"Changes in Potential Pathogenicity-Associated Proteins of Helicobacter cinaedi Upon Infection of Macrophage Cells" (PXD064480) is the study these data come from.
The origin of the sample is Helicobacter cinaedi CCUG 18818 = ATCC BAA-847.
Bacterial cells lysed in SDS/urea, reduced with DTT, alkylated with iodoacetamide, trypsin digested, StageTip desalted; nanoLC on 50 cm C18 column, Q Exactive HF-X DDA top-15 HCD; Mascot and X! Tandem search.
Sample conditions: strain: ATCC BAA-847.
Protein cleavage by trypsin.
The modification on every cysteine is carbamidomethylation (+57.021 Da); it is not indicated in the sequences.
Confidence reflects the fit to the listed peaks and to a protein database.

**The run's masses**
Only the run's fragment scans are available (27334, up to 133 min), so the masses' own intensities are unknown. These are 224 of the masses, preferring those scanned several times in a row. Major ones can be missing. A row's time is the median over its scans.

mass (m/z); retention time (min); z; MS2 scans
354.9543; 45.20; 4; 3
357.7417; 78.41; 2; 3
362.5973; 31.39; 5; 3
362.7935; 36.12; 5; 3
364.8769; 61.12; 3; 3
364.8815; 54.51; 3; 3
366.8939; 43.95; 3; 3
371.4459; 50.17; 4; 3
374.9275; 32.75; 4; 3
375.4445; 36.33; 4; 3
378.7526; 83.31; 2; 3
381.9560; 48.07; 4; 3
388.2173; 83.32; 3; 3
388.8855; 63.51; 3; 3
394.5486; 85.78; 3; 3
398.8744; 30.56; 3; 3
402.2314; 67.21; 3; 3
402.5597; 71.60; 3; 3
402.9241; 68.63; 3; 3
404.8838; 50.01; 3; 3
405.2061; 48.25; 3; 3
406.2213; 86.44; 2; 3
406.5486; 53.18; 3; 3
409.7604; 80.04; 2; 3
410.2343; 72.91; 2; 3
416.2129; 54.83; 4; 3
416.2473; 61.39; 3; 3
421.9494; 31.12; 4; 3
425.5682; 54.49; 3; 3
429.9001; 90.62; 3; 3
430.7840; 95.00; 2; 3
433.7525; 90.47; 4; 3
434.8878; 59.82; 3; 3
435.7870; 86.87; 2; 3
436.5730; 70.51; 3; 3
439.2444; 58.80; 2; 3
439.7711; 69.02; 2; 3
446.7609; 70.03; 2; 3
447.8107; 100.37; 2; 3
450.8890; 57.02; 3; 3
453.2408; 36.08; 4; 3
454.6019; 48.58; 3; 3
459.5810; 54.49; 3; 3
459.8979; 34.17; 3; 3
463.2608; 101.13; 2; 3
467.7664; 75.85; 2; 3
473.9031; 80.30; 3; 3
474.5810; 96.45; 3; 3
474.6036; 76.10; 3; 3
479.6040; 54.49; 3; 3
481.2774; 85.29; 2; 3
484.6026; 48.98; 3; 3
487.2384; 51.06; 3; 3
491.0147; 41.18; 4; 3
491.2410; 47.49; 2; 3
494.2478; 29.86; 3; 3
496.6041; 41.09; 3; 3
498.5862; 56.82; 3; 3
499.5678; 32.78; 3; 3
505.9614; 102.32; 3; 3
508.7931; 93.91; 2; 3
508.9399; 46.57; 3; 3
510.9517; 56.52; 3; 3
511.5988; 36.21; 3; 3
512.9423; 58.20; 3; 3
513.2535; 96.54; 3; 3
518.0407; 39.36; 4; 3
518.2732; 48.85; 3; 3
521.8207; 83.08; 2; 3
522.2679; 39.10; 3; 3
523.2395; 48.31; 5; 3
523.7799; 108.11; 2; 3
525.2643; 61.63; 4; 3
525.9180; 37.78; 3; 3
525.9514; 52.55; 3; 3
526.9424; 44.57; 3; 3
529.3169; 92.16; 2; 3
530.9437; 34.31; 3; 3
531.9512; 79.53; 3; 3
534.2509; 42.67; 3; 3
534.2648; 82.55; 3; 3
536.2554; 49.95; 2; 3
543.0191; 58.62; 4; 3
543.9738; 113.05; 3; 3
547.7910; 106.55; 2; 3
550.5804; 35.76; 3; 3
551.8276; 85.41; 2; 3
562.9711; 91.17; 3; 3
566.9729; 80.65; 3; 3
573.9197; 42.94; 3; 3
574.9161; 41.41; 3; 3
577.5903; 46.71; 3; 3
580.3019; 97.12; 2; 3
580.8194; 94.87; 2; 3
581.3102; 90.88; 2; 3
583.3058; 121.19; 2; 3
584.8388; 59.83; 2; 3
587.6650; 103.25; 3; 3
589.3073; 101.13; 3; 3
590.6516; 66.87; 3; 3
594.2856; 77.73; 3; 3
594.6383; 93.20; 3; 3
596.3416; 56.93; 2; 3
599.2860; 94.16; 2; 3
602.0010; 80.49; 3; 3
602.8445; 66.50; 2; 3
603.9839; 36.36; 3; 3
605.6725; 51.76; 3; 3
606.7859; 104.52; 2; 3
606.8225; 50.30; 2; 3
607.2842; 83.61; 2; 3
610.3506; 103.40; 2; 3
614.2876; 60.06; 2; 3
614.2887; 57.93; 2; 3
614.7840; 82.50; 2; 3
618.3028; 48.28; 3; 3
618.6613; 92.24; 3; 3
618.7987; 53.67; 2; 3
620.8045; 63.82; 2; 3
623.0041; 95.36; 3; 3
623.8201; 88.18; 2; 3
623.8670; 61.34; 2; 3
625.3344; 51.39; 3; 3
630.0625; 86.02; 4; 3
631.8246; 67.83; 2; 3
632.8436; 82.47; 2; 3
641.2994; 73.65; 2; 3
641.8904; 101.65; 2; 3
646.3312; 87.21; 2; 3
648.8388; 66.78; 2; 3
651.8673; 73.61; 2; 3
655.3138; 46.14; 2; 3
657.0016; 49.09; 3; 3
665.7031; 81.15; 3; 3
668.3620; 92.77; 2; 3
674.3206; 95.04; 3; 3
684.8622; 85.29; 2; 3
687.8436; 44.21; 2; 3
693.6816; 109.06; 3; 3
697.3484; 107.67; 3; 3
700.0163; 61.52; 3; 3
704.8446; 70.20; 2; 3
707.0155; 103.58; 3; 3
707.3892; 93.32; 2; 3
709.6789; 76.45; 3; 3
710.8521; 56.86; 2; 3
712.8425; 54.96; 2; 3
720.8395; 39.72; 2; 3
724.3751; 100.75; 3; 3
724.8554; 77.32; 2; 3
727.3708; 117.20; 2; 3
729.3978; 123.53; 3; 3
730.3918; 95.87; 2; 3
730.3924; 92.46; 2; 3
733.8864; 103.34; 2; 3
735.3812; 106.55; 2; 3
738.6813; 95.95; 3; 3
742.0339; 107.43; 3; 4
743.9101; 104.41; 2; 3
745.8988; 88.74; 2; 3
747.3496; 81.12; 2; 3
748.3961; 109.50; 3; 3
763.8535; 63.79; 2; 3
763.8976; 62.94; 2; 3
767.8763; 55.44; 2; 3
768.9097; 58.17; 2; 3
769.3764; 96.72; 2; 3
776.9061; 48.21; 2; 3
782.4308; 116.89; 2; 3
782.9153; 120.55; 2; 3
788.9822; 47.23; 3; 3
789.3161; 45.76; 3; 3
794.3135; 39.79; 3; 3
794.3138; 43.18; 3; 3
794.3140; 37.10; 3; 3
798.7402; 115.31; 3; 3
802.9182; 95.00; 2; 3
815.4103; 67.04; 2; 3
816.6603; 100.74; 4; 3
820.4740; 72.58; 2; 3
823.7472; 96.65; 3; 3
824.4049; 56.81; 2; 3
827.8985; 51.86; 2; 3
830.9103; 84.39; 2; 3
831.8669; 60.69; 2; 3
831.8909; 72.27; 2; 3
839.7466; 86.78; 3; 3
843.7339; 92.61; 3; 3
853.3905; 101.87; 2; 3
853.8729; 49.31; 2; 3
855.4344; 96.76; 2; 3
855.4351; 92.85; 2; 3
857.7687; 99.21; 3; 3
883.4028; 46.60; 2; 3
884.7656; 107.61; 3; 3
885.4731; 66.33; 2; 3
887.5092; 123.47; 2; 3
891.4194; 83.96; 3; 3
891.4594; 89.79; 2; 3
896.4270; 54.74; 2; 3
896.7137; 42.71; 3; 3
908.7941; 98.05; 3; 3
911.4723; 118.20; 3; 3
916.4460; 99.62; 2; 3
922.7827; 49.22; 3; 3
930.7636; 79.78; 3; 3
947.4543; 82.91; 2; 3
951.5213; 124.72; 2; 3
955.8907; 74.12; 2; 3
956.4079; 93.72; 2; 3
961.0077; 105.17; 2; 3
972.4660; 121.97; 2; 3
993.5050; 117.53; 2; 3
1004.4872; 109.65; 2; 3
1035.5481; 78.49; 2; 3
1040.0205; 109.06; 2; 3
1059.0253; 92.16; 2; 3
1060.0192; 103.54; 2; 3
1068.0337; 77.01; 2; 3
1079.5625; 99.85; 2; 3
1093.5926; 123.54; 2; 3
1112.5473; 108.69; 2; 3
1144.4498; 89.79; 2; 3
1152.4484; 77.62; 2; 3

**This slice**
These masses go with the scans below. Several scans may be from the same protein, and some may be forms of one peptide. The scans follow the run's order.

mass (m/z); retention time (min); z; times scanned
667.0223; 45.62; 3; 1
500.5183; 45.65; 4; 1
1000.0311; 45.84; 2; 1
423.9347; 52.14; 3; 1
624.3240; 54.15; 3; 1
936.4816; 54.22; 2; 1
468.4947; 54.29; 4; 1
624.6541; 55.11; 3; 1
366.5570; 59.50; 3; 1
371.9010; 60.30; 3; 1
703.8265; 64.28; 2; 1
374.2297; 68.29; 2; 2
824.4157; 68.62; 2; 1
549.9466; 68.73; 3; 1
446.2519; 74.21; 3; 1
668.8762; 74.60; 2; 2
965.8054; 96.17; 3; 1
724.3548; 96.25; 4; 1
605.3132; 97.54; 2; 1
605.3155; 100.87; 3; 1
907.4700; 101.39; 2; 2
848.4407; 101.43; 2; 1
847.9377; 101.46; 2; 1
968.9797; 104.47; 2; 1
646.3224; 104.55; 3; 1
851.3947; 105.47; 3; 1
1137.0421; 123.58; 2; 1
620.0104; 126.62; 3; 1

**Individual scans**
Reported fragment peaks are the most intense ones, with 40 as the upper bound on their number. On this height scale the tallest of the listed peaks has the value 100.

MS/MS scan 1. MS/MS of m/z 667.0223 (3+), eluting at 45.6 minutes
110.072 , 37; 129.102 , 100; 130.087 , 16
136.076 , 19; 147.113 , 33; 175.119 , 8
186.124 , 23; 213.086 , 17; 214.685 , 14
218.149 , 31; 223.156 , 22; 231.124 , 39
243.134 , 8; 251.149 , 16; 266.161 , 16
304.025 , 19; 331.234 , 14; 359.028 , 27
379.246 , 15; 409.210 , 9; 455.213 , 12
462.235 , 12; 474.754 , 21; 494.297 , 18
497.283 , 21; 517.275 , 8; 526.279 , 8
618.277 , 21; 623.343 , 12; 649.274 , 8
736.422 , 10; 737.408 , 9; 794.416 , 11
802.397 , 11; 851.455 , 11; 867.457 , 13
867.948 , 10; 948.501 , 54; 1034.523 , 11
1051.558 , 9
Proposed peptide: KHIQETGKEPDIEYIAK (confidence 0.99)
Protein: RNA polymerase sigma factor SigA (rpoD, A0AAI8MLS5)
Peak identities: 129.102 [y1-H2O], 948.501 [y8], 110.072 [imm. H], 147.113 [y1], 218.149 [y2], 186.124 [int. GK], 223.156 [int. HI-CO], 474.754 [y8++], 618.277 [int. PDIEY], 136.076 [imm. Y], 494.297 [y4], 213.086 [int. PD], 130.087 [y1-NH3], 251.149 [int. HI], 266.161 [b2], 379.246 [b3], 331.234 [y3], 867.457 [y15++], 455.213 [int. EPDI], 623.343 [y5], 802.397 [y14-NH3++], 794.416 [b7], 1034.523 [b9-NH3], 851.455 [y7], 736.422 [y6], 1051.558 [b9], 737.408 [b6], 517.275 [b9-H2O++], 243.134 [int. IE], 526.279 [b9++]

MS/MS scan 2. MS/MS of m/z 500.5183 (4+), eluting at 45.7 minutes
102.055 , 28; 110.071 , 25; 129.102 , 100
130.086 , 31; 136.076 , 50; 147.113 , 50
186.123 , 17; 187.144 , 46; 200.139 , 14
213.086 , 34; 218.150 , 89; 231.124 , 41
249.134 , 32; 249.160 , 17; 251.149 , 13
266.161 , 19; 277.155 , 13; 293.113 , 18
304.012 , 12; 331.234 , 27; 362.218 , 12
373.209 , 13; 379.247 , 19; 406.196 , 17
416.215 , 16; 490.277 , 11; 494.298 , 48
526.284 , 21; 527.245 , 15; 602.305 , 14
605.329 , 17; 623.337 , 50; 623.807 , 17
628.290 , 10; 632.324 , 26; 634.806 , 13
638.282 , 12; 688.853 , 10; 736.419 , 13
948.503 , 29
The same neutral mass as scan 1, at another charge and at about the same time. The peaks in common include scan 1's b9++, y1, y2, y3, y4, y5, y6 and y8.
Proposed peptide: KHIQETGKEPDIEYIAK (confidence 0.99)
Protein: RNA polymerase sigma factor SigA (rpoD, A0AAI8MLS5)
Peak identities: 129.102 [y1-H2O], 218.150 [y2], 623.337 [y5], 136.076 [imm. Y], 147.113 [y1], 494.298 [y4], 213.086 [int. PD], 249.134 [b2-NH3], 130.086 [y1-NH3], 948.503 [y8], 102.055 [imm. E], 331.234 [y3], 632.324 [b11++], 110.071 [imm. H], 526.284 [b9++], 379.247 [b3], 266.161 [b2], 293.113 [int. EY], 186.123 [int. GK], 623.807 [b11-NH3++], 605.329 [y5-H2O], 249.160 [int. YI-CO], 406.196 [int. IEY], 416.215 [int. ETGK], 200.139 [y2-H2O], 277.155 [int. YI], 251.149 [int. HI], 736.419 [y6], 362.218 [b3-NH3], 490.277 [b4-NH3], 688.853 [b12++]

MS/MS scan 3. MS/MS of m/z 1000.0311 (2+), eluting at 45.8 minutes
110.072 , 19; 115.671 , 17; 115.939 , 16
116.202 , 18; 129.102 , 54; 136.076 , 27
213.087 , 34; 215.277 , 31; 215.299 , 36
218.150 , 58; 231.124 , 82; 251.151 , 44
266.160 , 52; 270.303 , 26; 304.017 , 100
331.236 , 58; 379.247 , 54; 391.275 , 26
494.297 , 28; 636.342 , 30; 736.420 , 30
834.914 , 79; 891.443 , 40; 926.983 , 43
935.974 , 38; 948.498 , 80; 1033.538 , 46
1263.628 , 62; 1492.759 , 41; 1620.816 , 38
Same neutral mass as scan 1, at another charge and at about the same time. Shared peaks include scan 1's b2, b3, y2, y3, y4, y6 and y8.
Proposed peptide: KHIQETGKEPDIEYIAK (confidence 0.99)
Protein: RNA polymerase sigma factor SigA (rpoD, A0AAI8MLS5)
Peak identities: 948.498 [y8], 834.914 [b14++], 1263.628 [b11], 218.150 [y2], 331.236 [y3], 379.247 [b3], 129.102 [y1-H2O], 266.160 [b2], 1033.538 [b9-H2O], 251.151 [int. HI], 926.983 [b16++], 1492.759 [y13], 891.443 [b15++], 1620.816 [y14], 935.974 [y16++], 213.087 [int. PD], 636.342 [b5], 736.420 [y6], 494.297 [y4], 136.076 [imm. Y], 110.072 [imm. H]

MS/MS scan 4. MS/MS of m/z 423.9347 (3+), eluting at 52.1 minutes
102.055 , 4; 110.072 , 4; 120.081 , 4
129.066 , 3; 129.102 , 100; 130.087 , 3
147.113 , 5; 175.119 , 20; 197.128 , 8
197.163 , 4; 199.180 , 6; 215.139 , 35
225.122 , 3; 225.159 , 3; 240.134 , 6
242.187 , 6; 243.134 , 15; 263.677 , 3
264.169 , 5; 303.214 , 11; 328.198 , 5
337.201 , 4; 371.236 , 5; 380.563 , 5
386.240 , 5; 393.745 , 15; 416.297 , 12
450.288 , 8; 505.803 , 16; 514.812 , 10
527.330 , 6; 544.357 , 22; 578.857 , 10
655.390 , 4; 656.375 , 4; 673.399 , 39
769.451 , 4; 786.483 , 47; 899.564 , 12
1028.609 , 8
Proposed peptide: LKEILEQIKR (confidence 0.99)
Protein: RNA polymerase sigma factor SigA (rpoD, A0AAI8MLS5)
Peak identities: 786.483 [y6], 673.399 [y5], 215.139 [int. EI-CO], 544.357 [y4], 175.119 [y1], 505.803 [y8-H2O++], 243.134 [int. EI], 393.745 [y6++], 416.297 [y3], 899.564 [y7], 303.214 [y2], 514.812 [y8++], 578.857 [y9++], 450.288 [y7++], 1028.609 [y8], 527.330 [y4-NH3], 242.187 [b2], 328.198 [y5-H2O++], 386.240 [y9+++], 264.169 [y4-NH3++], 655.390 [y5-H2O], 102.055 [imm. E], 769.451 [y6-NH3], 337.201 [y5++], 656.375 [y5-NH3], 225.122 [int. EI-H2O], 225.159 [b2-NH3]

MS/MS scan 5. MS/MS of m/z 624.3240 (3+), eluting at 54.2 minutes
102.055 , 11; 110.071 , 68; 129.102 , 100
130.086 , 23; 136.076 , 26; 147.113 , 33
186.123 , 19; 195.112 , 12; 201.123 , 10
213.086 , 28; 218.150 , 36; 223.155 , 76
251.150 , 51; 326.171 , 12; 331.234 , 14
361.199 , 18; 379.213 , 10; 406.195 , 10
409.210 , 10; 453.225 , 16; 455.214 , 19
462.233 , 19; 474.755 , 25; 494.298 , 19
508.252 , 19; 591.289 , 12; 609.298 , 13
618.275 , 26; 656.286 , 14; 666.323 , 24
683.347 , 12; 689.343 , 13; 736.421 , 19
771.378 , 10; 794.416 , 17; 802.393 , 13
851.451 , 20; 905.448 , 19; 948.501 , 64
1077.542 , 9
Compared with scan 2, this peptide measures about 128.09 Da lighter. Shared peaks include scan 2's y1, y2, y3, y4, y6 and y8. Moved by the same mass, divided by the ion's charge: scan 2's b3 to 251.150 (b2 here), b9++ to 462.233 (b8++ here).
Proposed peptide: HIQETGKEPDIEYIAK (confidence 0.99)
Protein: RNA polymerase sigma factor SigA (rpoD, A0AAI8MLS5)
Peak identities: 129.102 [y1-H2O], 223.155 [a2], 110.071 [imm. H], 948.501 [y8], 251.150 [b2], 218.150 [y2], 147.113 [y1], 213.086 [int. PD], 618.275 [int. PDIEY], 136.076 [imm. Y], 474.755 [y8++], 666.323 [b6], 130.086 [y1-NH3], 851.451 [y7], 494.298 [y4], 455.214 [int. EPDI], 905.448 [b8-H2O], 736.421 [y6], 508.252 [b4], 462.233 [b8++], 186.123 [int. GK], 361.199 [b3-H2O], 794.416 [b7], 453.225 [b8-H2O++], 331.234 [y3], 609.298 [b5], 802.393 [y14-NH3++], 591.289 [b5-H2O], 326.171 [int. PDI], 102.055 [imm. E], 406.195 [int. IEY], 201.123 [y2-NH3], 1077.542 [y9]

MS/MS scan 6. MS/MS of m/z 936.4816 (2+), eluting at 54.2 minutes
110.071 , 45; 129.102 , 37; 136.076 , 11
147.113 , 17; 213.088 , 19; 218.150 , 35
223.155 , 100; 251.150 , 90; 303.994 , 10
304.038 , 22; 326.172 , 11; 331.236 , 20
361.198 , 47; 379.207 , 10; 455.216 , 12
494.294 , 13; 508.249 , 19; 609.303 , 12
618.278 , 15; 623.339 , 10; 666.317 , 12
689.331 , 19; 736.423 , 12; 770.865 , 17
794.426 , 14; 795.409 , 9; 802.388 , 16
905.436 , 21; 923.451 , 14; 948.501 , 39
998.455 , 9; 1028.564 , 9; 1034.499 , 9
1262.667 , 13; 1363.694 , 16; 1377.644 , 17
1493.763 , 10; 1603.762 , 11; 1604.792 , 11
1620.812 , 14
Proposed peptide: HIQETGKEPDIEYIAK with an M+1 precursor (confidence 0.99)
Protein: RNA polymerase sigma factor SigA (rpoD, A0AAI8MLS5)
Peak identities: 223.155 [a2], 251.150 [b2], 361.198 [b3-H2O], 110.071 [imm. H], 948.501 [y8], 129.102 [y1-H2O], 218.150 [y2], 905.436 [b8-H2O], 331.236 [y3], 689.331 [b12++], 508.249 [b4], 213.088 [int. PD], 1377.644 [b12], 770.865 [b13++], 147.113 [y1], 1363.694 [y12], 802.388 [y14-NH3++], 618.278 [int. PDIEY], 794.426 [b7], 923.451 [b8], 1620.812 [y14], 494.294 [y4], 1262.667 [y11], 666.317 [b6], 455.216 [int. EPDI], 609.303 [b5], 736.423 [y6], 326.172 [int. PDI], 1603.762 [y14-NH3], 136.076 [imm. Y], 623.339 [y5], 379.207 [b3]

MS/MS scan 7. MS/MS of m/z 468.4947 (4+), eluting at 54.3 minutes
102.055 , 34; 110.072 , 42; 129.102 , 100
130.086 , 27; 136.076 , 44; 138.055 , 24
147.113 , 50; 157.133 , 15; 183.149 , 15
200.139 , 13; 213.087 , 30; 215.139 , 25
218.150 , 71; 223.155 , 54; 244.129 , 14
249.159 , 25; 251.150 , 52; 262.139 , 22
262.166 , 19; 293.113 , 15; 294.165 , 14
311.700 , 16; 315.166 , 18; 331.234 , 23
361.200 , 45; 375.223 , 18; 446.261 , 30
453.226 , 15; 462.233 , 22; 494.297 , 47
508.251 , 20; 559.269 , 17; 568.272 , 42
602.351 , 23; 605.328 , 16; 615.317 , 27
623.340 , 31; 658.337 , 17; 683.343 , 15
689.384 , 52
Same neutral mass as scan 5, at another charge and at about the same time. Shared peaks include scan 5's b2, b4, b8++, y1, y2, y3 and y4.
Proposed peptide: HIQETGKEPDIEYIAK (confidence 0.99)
Protein: RNA polymerase sigma factor SigA (rpoD, A0AAI8MLS5)
Peak identities: 129.102 [y1-H2O], 218.150 [y2], 223.155 [a2], 251.150 [b2], 147.113 [y1], 494.297 [y4], 361.200 [b3-H2O], 136.076 [imm. Y], 110.072 [imm. H], 568.272 [b10++], 102.055 [imm. E], 623.340 [y5], 213.087 [int. PD], 130.086 [y1-NH3], 331.234 [y3], 462.233 [b8++], 508.251 [b4], 315.166 [int. GKE], 559.269 [b10-H2O++], 605.328 [y5-H2O], 453.226 [b8-H2O++], 293.113 [int. EY], 200.139 [y2-H2O]

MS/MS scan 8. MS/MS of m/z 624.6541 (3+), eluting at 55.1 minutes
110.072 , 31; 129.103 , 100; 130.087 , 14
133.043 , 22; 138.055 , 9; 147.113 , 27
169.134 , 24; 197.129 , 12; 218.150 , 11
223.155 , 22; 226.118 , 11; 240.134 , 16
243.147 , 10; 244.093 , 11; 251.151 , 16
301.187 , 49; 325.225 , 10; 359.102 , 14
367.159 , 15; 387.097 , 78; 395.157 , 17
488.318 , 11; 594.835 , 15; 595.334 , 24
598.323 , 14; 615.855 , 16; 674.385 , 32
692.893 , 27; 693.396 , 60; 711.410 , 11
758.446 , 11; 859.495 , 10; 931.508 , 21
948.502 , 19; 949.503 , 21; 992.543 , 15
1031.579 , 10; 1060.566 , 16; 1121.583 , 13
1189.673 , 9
Proposed peptide: HIQETGKEPDIEYIAK with an M+1 precursor (confidence 0.60); HIQ[Deamidated]ETGKEPDIEYIAK (confidence 0.15)
The 1 Da shift has two readings: isotope or deamidation.
Protein: RNA polymerase sigma factor SigA (rpoD, A0AAI8MLS5), if the peptide is right
Peak identities (best match): 129.103 [y1-H2O], 110.072 [imm. H], 147.113 [y1], 223.155 [a2], 949.503 [y8 isotope], 948.502 [y8], 251.151 [b2], 130.087 [y1-NH3], 218.150 [y2]

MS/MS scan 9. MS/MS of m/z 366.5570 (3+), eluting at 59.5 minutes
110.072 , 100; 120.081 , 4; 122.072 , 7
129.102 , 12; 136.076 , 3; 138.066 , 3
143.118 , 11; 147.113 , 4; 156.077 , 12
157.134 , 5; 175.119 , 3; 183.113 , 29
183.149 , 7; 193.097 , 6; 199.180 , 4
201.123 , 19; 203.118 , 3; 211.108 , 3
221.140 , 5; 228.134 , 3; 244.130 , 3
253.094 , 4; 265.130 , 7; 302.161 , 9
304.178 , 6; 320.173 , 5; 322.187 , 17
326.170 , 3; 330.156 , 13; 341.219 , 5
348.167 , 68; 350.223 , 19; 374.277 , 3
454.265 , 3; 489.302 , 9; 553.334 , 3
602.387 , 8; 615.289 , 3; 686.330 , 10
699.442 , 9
Proposed peptide: EVGLPIDKVK (confidence 0.99)
Protein: RNA polymerase sigma factor SigA (rpoD, A0AAI8MLS5)
Peak identities: 350.223 [y6++], 201.123 [a2], 129.102 [y1-H2O], 489.302 [y4], 699.442 [y6], 602.387 [y5], 341.219 [y6-H2O++], 147.113 [y1], 211.108 [b2-H2O], 374.277 [y3]

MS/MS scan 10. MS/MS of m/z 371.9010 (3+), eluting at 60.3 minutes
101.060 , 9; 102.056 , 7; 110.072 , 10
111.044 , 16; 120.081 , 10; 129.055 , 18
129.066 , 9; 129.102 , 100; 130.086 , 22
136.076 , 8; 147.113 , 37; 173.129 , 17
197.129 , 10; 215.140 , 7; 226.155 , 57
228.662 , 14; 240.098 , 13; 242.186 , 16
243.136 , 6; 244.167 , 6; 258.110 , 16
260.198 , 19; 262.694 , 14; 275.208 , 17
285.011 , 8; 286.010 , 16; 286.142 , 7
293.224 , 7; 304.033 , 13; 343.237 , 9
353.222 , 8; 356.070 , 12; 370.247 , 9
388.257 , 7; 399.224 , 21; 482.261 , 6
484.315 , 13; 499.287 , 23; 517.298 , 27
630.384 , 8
Against scan 4, the neutral mass is about 156.10 Da lighter. Shared peaks include scan 4's b2. Moved by the same mass: scan 4's y2 to 147.113 (y1 here), y3 to 260.198 (y2 here), y4 to 388.257 (y3 here), y5 to 517.298 (y4 here), y6 to 630.384 (y5 here).
Proposed peptide: LKEILEQIK (confidence 0.99)
Protein: RNA polymerase sigma factor SigA (rpoD, A0AAI8MLS5)
Peak identities: 129.102 [y1-H2O], 147.113 [y1], 517.298 [y4], 499.287 [y4-H2O], 130.086 [y1-NH3], 260.198 [y2], 242.186 [b2], 484.315 [b4], 370.247 [y3-H2O], 343.237 [a3], 630.384 [y5], 353.222 [b3-H2O], 388.257 [y3], 102.056 [imm. E]

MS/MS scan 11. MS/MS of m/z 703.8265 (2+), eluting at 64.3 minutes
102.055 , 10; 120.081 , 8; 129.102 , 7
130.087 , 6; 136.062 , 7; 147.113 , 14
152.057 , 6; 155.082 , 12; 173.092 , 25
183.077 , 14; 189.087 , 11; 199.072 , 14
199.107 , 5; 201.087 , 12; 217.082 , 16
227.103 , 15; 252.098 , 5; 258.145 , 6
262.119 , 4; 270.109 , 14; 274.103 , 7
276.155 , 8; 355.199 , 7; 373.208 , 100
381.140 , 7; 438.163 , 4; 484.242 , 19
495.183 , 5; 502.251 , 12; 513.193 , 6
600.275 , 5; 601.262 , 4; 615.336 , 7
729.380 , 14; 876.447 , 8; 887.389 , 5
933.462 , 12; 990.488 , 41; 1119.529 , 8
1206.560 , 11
Proposed peptide: EASEGGFNLEPEK (confidence 0.99)
Protein: RNA polymerase sigma factor SigA (rpoD, A0AAI8MLS5)
Peak identities: 373.208 [y3], 990.488 [y9], 173.092 [a2], 484.242 [y4-H2O], 217.082 [int. SE], 227.103 [int. EP], 729.380 [y6], 270.109 [b3-H2O], 147.113 [y1], 183.077 [b2-H2O], 199.072 [int. SE-H2O], 201.087 [b2], 933.462 [y8], 502.251 [y4], 1206.560 [y11], 189.087 [int. SE-CO], 102.055 [a1], 1119.529 [y10], 120.081 [imm. F], 876.447 [y7], 276.155 [y2], 129.102 [y1-H2O], 615.336 [y5], 274.103 [int. SEG], 355.199 [y3-H2O], 258.145 [y2-H2O], 130.087 [y1-NH3], 513.193 [b6-H2O], 199.107 [int. EP-CO], 887.389 [b9-H2O], 262.119 [int. FN]

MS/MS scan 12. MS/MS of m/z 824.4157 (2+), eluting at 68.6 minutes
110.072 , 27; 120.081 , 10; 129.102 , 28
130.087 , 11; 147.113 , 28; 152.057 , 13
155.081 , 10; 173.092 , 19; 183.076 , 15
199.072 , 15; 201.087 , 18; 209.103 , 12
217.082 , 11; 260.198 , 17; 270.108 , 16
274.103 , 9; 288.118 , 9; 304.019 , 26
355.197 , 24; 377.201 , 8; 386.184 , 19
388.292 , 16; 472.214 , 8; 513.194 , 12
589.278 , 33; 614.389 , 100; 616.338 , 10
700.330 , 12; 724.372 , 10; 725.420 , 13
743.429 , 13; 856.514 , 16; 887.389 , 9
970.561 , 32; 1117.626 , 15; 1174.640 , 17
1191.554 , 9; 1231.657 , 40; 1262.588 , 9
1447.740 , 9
Relative to scan 11, the neutral mass is about 241.18 Da heavier. Recurring here: that scan's b2 and y1. Moved by the same mass: scan 11's y3 to 614.389 (y5 here), y4 to 743.429 (y6 here), y5 to 856.514 (y7 here), y6 to 970.561 (y8 here), y7 to 1117.626 (y9 here).
Proposed peptide: EASEGGFNLEPEKLK (confidence 0.99)
Protein: RNA polymerase sigma factor SigA (rpoD, A0AAI8MLS5)
Peak identities: 614.389 [y5], 1231.657 [y11], 970.561 [y8], 147.113 [y1], 129.102 [y1-H2O], 355.197 [int. PEK], 173.092 [a2], 201.087 [b2], 1174.640 [y10], 260.198 [y2], 856.514 [y7], 270.108 [b3-H2O], 388.292 [y3], 199.072 [int. SE-H2O], 183.076 [b2-H2O], 1117.626 [y9], 743.429 [y6], 725.420 [y6-H2O], 513.194 [b6-H2O], 130.087 [y1-NH3], 217.082 [int. SE], 120.081 [imm. F], 616.338 [y11++], 724.372 [y13++], 887.389 [b9-H2O], 1447.740 [y13], 274.103 [int. SEG], 288.118 [b3]

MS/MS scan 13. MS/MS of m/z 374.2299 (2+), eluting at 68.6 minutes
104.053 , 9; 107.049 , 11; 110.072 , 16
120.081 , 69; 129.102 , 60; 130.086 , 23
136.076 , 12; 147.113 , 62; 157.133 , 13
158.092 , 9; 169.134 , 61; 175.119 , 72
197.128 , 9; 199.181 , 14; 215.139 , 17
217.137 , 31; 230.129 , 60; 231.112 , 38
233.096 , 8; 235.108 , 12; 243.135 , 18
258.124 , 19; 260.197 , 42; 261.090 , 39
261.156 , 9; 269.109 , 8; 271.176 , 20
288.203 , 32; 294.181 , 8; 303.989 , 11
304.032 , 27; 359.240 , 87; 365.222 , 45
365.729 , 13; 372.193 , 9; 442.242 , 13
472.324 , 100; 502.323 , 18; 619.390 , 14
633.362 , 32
Proposed peptide: no confident match

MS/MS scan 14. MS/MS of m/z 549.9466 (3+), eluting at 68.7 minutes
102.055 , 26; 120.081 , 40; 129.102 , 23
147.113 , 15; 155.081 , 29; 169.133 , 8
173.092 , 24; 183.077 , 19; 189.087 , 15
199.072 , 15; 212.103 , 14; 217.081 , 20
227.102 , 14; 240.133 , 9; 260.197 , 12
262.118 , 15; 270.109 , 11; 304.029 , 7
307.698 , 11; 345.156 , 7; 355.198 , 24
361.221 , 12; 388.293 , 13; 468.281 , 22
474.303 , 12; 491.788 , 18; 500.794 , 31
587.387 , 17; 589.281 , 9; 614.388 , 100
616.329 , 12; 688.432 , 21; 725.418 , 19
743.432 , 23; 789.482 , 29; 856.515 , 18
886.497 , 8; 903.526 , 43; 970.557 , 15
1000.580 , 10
Same neutral mass as scan 12, in a different charge state and at about the same time. Shared peaks include that scan's y1, y2, y3, y5, y6, y7 and y8.
Proposed peptide: EASEGGFNLEPEKLK (confidence 0.99)
Protein: RNA polymerase sigma factor SigA (rpoD, A0AAI8MLS5)
Peak identities: 614.388 [y5], 120.081 [imm. F], 102.055 [a1], 173.092 [a2], 355.198 [int. PEK], 129.102 [y1-H2O], 743.432 [y6], 468.281 [int. PEKL], 217.081 [int. SE], 725.418 [y6-H2O], 183.077 [b2-H2O], 856.515 [y7], 970.557 [y8], 199.072 [int. SE-H2O], 262.118 [int. FN], 189.087 [int. SE-CO], 147.113 [y1], 227.102 [int. EP], 388.293 [y3], 260.197 [y2], 270.109 [b3-H2O], 307.698 [y5++]
Likely also present: VPNTTLISVR, charge 2, m/z 550.33; its peaks: 361.221 [y3], 474.303 [y4], 587.387 [y5], 688.432 [y6], 789.482 [y7], 903.526 [y8], 1000.580 [y9]

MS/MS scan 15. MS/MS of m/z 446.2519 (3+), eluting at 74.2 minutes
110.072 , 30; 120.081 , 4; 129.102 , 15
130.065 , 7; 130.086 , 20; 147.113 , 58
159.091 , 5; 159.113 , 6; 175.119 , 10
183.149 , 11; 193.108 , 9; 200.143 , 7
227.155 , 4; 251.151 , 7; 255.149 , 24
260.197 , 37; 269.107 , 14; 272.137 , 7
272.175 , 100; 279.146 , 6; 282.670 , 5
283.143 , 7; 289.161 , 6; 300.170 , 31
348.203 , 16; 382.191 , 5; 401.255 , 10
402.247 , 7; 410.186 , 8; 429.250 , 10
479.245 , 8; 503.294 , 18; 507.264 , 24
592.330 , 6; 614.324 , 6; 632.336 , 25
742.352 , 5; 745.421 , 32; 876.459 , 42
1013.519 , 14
Proposed peptide: IPIHMIETINR (confidence 0.99)
Protein: RNA polymerase sigma factor SigA (rpoD, A0AAI8MLS5)
Peak identities: 876.459 [y7], 745.421 [y6], 110.072 [imm. H], 632.336 [y5], 507.264 [y8++], 503.294 [y4], 348.203 [int. PIH], 1013.519 [y8], 183.149 [a2], 175.119 [y1], 479.245 [int. PIHM], 402.247 [y3], 272.137 [y2-NH3], 289.161 [y2], 592.330 [b5], 614.324 [y5-H2O], 382.191 [int. IHM]

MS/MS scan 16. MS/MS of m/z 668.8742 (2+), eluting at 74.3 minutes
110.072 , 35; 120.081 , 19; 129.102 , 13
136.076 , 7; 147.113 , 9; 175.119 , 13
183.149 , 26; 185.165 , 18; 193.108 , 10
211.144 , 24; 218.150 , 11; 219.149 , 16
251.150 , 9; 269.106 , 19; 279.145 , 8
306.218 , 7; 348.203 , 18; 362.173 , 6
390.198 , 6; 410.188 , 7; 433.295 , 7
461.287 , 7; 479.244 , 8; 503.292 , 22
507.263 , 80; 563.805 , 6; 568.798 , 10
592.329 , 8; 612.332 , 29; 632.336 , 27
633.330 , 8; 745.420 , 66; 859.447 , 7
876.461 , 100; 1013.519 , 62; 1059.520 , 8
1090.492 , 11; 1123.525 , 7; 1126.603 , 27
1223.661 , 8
Same neutral mass as scan 15, in a different charge state and at about the same time. The peaks in common include scan 15's b5, y1, y4, y5, y6, y7, y8 and y8++.
Proposed peptide: IPIHMIETINR (confidence 0.99)
Protein: RNA polymerase sigma factor SigA (rpoD, A0AAI8MLS5)
Peak identities: 876.461 [y7], 507.263 [y8++], 745.420 [y6], 1013.519 [y8], 110.072 [imm. H], 612.332 [y10++], 632.336 [y5], 1126.603 [y9], 183.149 [a2], 211.144 [b2], 503.292 [y4], 269.106 [int. HM], 348.203 [int. PIH], 175.119 [y1], 251.150 [int. IH], 479.244 [int. PIHM], 1223.661 [y10], 592.329 [b5], 461.287 [b4], 433.295 [a4], 306.218 [b3-H2O], 563.805 [y9++]

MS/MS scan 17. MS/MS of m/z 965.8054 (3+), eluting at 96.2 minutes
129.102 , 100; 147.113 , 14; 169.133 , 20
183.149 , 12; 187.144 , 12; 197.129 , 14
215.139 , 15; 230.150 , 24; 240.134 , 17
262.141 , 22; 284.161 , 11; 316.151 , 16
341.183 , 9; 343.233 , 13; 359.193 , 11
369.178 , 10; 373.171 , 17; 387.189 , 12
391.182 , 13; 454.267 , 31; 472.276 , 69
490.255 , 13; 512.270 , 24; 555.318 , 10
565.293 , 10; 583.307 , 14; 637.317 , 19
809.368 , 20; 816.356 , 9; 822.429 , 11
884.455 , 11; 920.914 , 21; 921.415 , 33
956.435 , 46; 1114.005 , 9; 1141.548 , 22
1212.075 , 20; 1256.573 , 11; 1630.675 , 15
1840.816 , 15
Proposed peptide: ITKEPVSLDAPIGSDDDGKFGDFVEDK with an M+1 precursor (confidence 0.99)
Protein: RNA polymerase sigma factor SigA (rpoD, A0AAI8MLS5)
Peak identities: 129.102 [y1-H2O], 472.276 [b4], 956.435 [y8], 921.415 [y17++ isotope], 454.267 [b4-H2O], 230.150 [int. TK], 512.270 [int. PVSLD], 1141.548 [y10], 262.141 [y2], 920.914 [y17++], 1212.075 [y23++], 809.368 [y7], 637.317 [y5], 373.171 [y3-H2O], 316.151 [int. SLD], 1630.675 [y15], 215.139 [b2], 1840.816 [y17], 197.129 [b2-H2O], 583.307 [int. PVSLDA], 147.113 [y1], 391.182 [y3], 343.233 [b3], 490.255 [y4], 187.144 [a2], 387.189 [int. SLDA], 359.193 [int. TKE], 284.161 [int. PVS], 1256.573 [y11], 341.183 [int. TKE-H2O], 1114.005 [y21++]

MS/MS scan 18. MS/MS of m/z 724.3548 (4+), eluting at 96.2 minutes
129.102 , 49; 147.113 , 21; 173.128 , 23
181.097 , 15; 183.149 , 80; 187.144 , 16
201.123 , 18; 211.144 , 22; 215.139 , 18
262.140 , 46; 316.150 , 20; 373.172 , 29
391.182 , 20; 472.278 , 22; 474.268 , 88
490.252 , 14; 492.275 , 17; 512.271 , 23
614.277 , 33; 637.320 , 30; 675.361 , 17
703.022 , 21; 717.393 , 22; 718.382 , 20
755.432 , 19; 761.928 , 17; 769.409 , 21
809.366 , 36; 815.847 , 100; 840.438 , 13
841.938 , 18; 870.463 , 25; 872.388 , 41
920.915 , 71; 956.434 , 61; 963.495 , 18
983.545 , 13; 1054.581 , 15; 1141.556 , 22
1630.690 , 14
Proposed peptide: ITKEPVSLDAPIGSDDDGKFGDFVEDK (confidence 0.99)
Protein: RNA polymerase sigma factor SigA (rpoD, A0AAI8MLS5)
Peak identities: 815.847 [y15++], 183.149 [int. PI-CO], 920.915 [y17++], 956.434 [y8], 129.102 [y1-H2O], 262.140 [y2], 872.388 [y16++], 809.366 [y7], 614.277 [y17+++], 637.320 [y5], 373.172 [y3-H2O], 173.128 [int. SL-CO], 512.271 [int. PVSLD], 1141.556 [y10], 472.278 [b4], 211.144 [int. PI], 147.113 [y1], 391.182 [y3], 316.150 [int. SLD], 755.432 [b7], 201.123 [int. SL], 215.139 [b2], 492.275 [b9++], 187.144 [a2], 1054.581 [b10], 1630.690 [y15], 490.252 [y4], 983.545 [b9]

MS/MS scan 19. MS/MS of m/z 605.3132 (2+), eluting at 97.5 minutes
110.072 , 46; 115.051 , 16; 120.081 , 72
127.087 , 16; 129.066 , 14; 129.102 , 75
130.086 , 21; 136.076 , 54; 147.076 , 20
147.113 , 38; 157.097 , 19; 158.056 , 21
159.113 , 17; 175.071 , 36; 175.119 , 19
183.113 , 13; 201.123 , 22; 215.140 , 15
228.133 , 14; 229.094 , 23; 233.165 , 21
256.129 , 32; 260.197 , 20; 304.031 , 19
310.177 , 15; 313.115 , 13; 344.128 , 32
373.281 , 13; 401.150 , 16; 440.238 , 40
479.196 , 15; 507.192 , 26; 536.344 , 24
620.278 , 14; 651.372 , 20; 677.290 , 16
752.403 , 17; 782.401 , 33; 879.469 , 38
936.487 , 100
Proposed peptide: SSVGPMDYILK (confidence 0.99)
Protein: RNA polymerase sigma factor SigA (rpoD, A0AAI8MLS5)
Peak identities: 936.487 [y8], 129.102 [y1-H2O], 136.076 [imm. Y], 440.238 [y7++], 147.113 [y1], 879.469 [y7], 175.071 [b2], 256.129 [b3-H2O], 344.128 [int. PMD], 507.192 [int. PMDY], 536.344 [y4], 130.086 [y1-NH3], 260.197 [y2], 147.076 [a2], 651.372 [y5], 157.097 [int. VG], 401.150 [int. GPMD], 620.278 [int. PMDYI], 373.281 [y3]

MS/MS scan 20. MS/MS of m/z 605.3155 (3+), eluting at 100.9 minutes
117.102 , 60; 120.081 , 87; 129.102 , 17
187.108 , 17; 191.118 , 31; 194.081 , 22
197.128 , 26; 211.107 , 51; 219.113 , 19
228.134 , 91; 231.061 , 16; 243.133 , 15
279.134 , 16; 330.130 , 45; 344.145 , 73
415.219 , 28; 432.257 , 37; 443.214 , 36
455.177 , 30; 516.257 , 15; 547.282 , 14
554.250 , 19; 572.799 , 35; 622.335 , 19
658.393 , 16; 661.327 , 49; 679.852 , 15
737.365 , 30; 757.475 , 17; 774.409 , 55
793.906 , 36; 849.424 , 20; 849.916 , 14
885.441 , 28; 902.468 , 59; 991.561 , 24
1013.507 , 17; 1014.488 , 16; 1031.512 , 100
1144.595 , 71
Proposed peptide: VQIDDVLEQLNDREK (confidence 0.99)
Protein: RNA polymerase sigma factor SigA (rpoD, A0AAI8MLS5)
Peak identities: 1031.512 [y8], 228.134 [b2], 344.145 [int. IDD], 1144.595 [y9], 902.468 [y7], 774.409 [y6], 211.107 [b2-NH3], 661.327 [y5], 330.130 [int. DDV], 432.257 [y3], 793.906 [y13++], 443.214 [int. IDDV], 572.799 [y9++], 737.365 [y12++], 885.441 [y7-NH3], 849.424 [y14-NH3++], 622.335 [y10++], 554.250 [b5-NH3], 1013.507 [y8-H2O], 129.102 [y1-H2O], 231.061 [int. DD], 1014.488 [y8-NH3], 516.257 [y8++], 679.852 [y11++], 243.133 [int. LE], 547.282 [y4]

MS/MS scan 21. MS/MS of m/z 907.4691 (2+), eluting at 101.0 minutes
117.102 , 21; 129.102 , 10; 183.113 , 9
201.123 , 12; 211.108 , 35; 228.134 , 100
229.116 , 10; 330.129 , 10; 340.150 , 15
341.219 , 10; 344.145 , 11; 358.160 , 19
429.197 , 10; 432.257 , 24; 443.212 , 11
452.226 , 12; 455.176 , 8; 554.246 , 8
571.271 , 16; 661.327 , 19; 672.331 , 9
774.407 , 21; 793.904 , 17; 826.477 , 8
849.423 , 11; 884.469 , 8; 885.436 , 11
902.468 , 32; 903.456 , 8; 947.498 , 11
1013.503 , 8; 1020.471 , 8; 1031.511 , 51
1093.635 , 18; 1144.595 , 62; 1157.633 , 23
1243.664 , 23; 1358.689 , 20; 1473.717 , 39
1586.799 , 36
The same neutral mass as scan 20, in a different charge state and at about the same time. Shared peaks include that scan's b2, y3, y5, y6, y7, y8, y9 and y13++.
Proposed peptide: VQIDDVLEQLNDREK (confidence 0.99)
Protein: RNA polymerase sigma factor SigA (rpoD, A0AAI8MLS5)
Peak identities: 228.134 [b2], 1144.595 [y9], 1031.511 [y8], 1473.717 [y12], 1586.799 [y13], 211.108 [b2-NH3], 902.468 [y7], 432.257 [y3], 1243.664 [y10], 774.407 [y6], 1358.689 [y11], 661.327 [y5], 793.904 [y13++], 571.271 [b5], 201.123 [int. ID-CO], 885.436 [y7-NH3], 344.145 [int. IDD], 849.423 [y14-NH3++], 443.212 [int. IDDV], 330.129 [int. DDV], 229.116 [int. ID], 129.102 [y1-H2O], 341.219 [b3], 1013.503 [y8-H2O], 554.246 [b5-NH3]

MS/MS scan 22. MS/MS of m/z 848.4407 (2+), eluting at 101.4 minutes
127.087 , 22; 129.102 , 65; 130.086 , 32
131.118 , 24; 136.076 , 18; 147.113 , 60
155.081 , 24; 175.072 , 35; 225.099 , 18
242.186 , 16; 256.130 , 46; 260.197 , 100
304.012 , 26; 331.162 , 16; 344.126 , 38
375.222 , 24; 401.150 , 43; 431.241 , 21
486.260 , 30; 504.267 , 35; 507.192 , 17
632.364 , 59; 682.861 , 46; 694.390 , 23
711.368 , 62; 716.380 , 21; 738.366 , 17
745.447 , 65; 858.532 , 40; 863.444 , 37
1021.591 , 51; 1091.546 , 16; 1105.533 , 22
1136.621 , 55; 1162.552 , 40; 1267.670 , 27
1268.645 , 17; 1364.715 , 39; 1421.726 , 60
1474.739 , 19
Proposed peptide: SSVGPMDYILKEDLK with an M+1 precursor (confidence 0.99)
Protein: RNA polymerase sigma factor SigA (rpoD, A0AAI8MLS5)
Peak identities: 260.197 [y2], 745.447 [y6], 129.102 [y1-H2O], 711.368 [y12++], 147.113 [y1], 1421.726 [y12], 632.364 [y5], 1136.621 [y9], 1021.591 [y8], 682.861 [y11++], 256.130 [b3-H2O], 401.150 [int. GPMD], 858.532 [y7], 1364.715 [y11], 344.126 [int. PMD], 504.267 [y4], 175.072 [b2], 130.086 [y1-NH3], 486.260 [y4-H2O], 1267.670 [y10], 375.222 [y3], 155.081 [int. GP], 127.087 [int. GP-CO], 136.076 [imm. Y], 507.192 [int. PMDY], 331.162 [b4], 242.186 [y2-H2O]

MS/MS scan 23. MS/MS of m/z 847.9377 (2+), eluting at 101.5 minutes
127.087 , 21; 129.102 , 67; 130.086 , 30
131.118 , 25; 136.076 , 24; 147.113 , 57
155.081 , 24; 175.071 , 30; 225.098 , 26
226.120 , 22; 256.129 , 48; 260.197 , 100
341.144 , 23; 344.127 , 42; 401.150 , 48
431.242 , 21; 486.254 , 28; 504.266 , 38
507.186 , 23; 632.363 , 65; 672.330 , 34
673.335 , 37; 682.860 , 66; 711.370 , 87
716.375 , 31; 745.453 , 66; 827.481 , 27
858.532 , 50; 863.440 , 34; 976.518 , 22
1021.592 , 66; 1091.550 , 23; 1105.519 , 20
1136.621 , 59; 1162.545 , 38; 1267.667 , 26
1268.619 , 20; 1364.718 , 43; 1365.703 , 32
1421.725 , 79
Compared with scan 19, this peptide measures about 485.25 Da heavier. Shared peaks include scan 19's b2, y1 and y2. Moved by the same mass, divided by the ion's charge: scan 19's y3 to 858.532 (y7 here), y4 to 1021.592 (y8 here), y5 to 1136.621 (y9 here), y7 to 1364.718 (y11 here), y7++ to 682.860 (y11++ here).
Proposed peptide: SSVGPMDYILKEDLK (confidence 0.99)
Protein: RNA polymerase sigma factor SigA (rpoD, A0AAI8MLS5)
Peak identities: 260.197 [y2], 711.370 [y12++], 1421.725 [y12], 129.102 [y1-H2O], 1021.592 [y8], 682.860 [y11++], 745.453 [y6], 632.363 [y5], 1136.621 [y9], 147.113 [y1], 858.532 [y7], 256.129 [b3-H2O], 401.150 [int. GPMD], 1364.718 [y11], 344.127 [int. PMD], 504.266 [y4], 130.086 [y1-NH3], 175.071 [b2], 486.254 [y4-H2O], 1267.667 [y10], 155.081 [int. GP], 136.076 [imm. Y], 127.087 [int. GP-CO]

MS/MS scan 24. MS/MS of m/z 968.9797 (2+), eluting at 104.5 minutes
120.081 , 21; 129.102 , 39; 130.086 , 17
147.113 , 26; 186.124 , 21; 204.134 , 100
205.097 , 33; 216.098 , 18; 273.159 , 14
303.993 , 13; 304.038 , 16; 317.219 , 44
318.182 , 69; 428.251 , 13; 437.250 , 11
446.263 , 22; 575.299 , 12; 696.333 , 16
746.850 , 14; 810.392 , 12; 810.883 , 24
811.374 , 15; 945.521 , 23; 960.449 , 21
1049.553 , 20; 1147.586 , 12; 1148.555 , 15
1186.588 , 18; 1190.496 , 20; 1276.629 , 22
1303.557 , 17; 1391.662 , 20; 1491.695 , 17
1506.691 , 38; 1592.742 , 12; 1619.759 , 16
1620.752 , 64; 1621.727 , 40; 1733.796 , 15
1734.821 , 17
Proposed peptide: FGLLDDESDRTLEEIGK (confidence 0.99)
Protein: RNA polymerase sigma factor SigA (rpoD, A0AAI8MLS5)
Peak identities: 204.134 [y2], 318.182 [b3], 1620.752 [b14], 317.219 [y3], 129.102 [y1-H2O], 1506.691 [y13], 205.097 [b2], 147.113 [y1], 810.883 [b14++], 945.521 [y8], 446.263 [y4], 1276.629 [y11], 960.449 [precursor-NH3++], 186.124 [y2-H2O], 120.081 [imm. F], 1391.662 [y12], 130.086 [y1-NH3], 1491.695 [b13], 696.333 [y12++], 1619.759 [y14], 1733.796 [b15], 428.251 [y4-H2O], 1147.586 [y10], 810.392 [y14++], 575.299 [y5], 1592.742 [a14]

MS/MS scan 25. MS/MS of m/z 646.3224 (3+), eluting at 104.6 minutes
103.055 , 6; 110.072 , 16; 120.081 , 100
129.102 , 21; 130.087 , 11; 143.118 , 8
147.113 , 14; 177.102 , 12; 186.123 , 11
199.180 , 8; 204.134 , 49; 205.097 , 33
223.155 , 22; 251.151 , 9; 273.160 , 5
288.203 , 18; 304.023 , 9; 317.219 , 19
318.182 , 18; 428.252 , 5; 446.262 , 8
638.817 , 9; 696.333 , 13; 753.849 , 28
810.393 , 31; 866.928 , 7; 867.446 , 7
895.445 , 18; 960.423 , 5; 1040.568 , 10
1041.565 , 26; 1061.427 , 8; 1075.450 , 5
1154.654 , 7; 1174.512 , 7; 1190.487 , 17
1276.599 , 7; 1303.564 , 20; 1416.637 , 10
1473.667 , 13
Same neutral mass as scan 24, in a different charge state and at about the same time. Shared peaks include scan 24's b2, b3, y1, y2, y3, y4, y12++ and y14++.
Proposed peptide: FGLLDDESDRTLEEIGK (confidence 0.99)
Protein: RNA polymerase sigma factor SigA (rpoD, A0AAI8MLS5)
Peak identities: 120.081 [imm. F], 204.134 [y2], 205.097 [b2], 810.393 [y14++], 753.849 [y13++], 129.102 [y1-H2O], 317.219 [y3], 318.182 [b3], 895.445 [y16++], 147.113 [y1], 696.333 [y12++], 177.102 [a2], 186.123 [y2-H2O], 130.087 [y1-NH3], 638.817 [y11++], 446.262 [y4], 866.928 [y15++], 428.252 [y4-H2O]

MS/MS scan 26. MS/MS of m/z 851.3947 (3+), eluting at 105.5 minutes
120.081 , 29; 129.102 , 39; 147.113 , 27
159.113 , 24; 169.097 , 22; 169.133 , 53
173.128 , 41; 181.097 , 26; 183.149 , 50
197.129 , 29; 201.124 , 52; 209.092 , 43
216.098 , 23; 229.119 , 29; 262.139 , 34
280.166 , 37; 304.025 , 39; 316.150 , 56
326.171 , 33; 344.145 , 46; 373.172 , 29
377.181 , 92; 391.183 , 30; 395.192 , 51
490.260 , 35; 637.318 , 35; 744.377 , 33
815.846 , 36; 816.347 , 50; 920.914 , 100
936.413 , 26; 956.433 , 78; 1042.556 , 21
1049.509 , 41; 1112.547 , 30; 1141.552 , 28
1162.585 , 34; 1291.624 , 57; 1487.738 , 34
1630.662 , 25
Compared with scan 18, the neutral mass is about 342.23 Da lighter. Recurring here: that scan's y1, y2, y3, y5, y8, y10, y15++ and y17++.
Proposed peptide: EPVSLDAPIGSDDDGKFGDFVEDK (confidence 0.90)
Protein: RNA polymerase sigma factor SigA (rpoD, A0AAI8MLS5)
Peak identities: 920.914 [y17++], 956.433 [y8], 316.150 [int. SLD], 395.192 [b4-H2O], 816.347 [y15++ isotope], 344.145 [int. VED], 209.092 [b2-H2O], 129.102 [y1-H2O], 815.846 [y15++], 637.318 [y5], 262.139 [y2], 326.171 [b3], 391.183 [y3], 373.172 [y3-H2O], 120.081 [imm. F], 1141.552 [y10], 147.113 [y1]

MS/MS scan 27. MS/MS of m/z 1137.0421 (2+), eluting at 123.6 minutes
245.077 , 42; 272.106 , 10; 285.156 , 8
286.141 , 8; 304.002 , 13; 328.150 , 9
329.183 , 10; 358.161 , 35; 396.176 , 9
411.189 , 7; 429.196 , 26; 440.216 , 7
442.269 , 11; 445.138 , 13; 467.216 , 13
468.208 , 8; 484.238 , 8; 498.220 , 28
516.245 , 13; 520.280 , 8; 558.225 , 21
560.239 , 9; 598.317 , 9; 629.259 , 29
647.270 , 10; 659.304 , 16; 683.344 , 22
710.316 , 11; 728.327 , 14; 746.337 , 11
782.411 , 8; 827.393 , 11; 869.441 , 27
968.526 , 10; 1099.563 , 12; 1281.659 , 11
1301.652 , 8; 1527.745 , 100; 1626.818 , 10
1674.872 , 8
Proposed peptide: DEIASMVPETTMVSVYMELK (confidence 0.99)
Protein: RNA polymerase sigma factor SigA (rpoD, A0AAI8MLS5)
Peak identities: 1527.745 [y13], 245.077 [b2], 358.161 [b3], 629.259 [b6-H2O], 498.220 [b5-H2O], 869.441 [y7], 429.196 [b4], 683.344 [y5], 659.304 [int. PETTMV], 728.327 [b7-H2O], 1099.563 [y9], 746.337 [b7], 1626.818 [y14], 647.270 [b6], 560.239 [int. PETTM], 328.150 [int. PET], 782.411 [y6], 1301.652 [y11], 520.280 [y4], 411.189 [b4-H2O]

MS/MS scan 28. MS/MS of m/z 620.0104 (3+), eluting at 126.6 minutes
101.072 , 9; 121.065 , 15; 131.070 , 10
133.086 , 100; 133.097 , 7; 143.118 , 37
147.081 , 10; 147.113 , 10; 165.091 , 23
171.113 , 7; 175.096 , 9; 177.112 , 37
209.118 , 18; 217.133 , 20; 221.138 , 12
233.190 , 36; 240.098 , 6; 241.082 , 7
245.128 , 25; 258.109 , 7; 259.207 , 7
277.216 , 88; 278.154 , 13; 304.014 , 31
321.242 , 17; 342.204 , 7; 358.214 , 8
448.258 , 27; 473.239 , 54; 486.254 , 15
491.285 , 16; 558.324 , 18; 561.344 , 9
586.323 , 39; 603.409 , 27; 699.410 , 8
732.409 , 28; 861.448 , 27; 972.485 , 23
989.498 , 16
Proposed peptide: GLPFLDLIQEGNIGLMK (confidence 0.99)
Protein: RNA polymerase sigma factor SigA (rpoD, A0AAI8MLS5)
Peak identities: 473.239 [int. PFLD], 586.323 [int. PFLDL], 143.118 [a2], 732.409 [y7], 448.258 [y4], 861.448 [y8], 972.485 [y9-NH3], 989.498 [y9], 486.254 [y9-H2O++], 278.154 [y2], 147.113 [y1], 101.072 [imm. Q], 561.344 [y5], 699.410 [int. PFLDLI], 358.214 [int. LPF], 342.204 [int. LDL], 171.113 [b2]

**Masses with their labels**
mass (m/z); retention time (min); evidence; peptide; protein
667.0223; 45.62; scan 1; KHIQETGKEPDIEYIAK; rpoD
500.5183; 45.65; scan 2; KHIQETGKEPDIEYIAK; rpoD
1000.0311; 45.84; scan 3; KHIQETGKEPDIEYIAK; rpoD
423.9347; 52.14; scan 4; LKEILEQIKR; rpoD
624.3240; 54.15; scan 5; HIQETGKEPDIEYIAK; rpoD
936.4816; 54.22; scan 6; HIQETGKEPDIEYIAK with an M+1 precursor; rpoD
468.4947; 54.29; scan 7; HIQETGKEPDIEYIAK; rpoD
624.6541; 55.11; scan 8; HIQETGKEPDIEYIAK with an M+1 precursor (uncertain); rpoD, if the peptide is right
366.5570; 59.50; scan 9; EVGLPIDKVK; rpoD
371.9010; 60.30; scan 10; LKEILEQIK; rpoD
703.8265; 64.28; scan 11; EASEGGFNLEPEK; rpoD
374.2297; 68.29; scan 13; unknown; -
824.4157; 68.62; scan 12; EASEGGFNLEPEKLK; rpoD
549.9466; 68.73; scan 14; EASEGGFNLEPEKLK; rpoD
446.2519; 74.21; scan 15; IPIHMIETINR; rpoD
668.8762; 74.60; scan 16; IPIHMIETINR; rpoD
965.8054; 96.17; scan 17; ITKEPVSLDAPIGSDDDGKFGDFVEDK with an M+1 precursor; rpoD
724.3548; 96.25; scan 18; ITKEPVSLDAPIGSDDDGKFGDFVEDK; rpoD
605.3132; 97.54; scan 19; SSVGPMDYILK; rpoD
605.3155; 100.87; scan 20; VQIDDVLEQLNDREK; rpoD
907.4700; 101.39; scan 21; VQIDDVLEQLNDREK; rpoD
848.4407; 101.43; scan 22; SSVGPMDYILKEDLK with an M+1 precursor; rpoD
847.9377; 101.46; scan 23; SSVGPMDYILKEDLK; rpoD
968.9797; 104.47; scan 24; FGLLDDESDRTLEEIGK; rpoD
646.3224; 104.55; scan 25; FGLLDDESDRTLEEIGK; rpoD
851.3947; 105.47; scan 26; EPVSLDAPIGSDDDGKFGDFVEDK; rpoD
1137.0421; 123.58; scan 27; DEIASMVPETTMVSVYMELK; rpoD
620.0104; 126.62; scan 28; GLPFLDLIQEGNIGLMK; rpoD

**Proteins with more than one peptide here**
- Scans 1, 2, 3, 4, 5, 6, 7, 9, 10, 11, 12, 14, 15, 16, 17, 18, 19, 20, 21, 22, 23, 24, 25, 26, 27 and 28: 16 peptides of RNA polymerase sigma factor SigA (rpoD, A0AAI8MLS5). These scans cover residues 328-347, 354-376, 407-423, 461-471, 478-504, 509-565 and 572-588 of its 623 residues. Scan 8 may belong here too.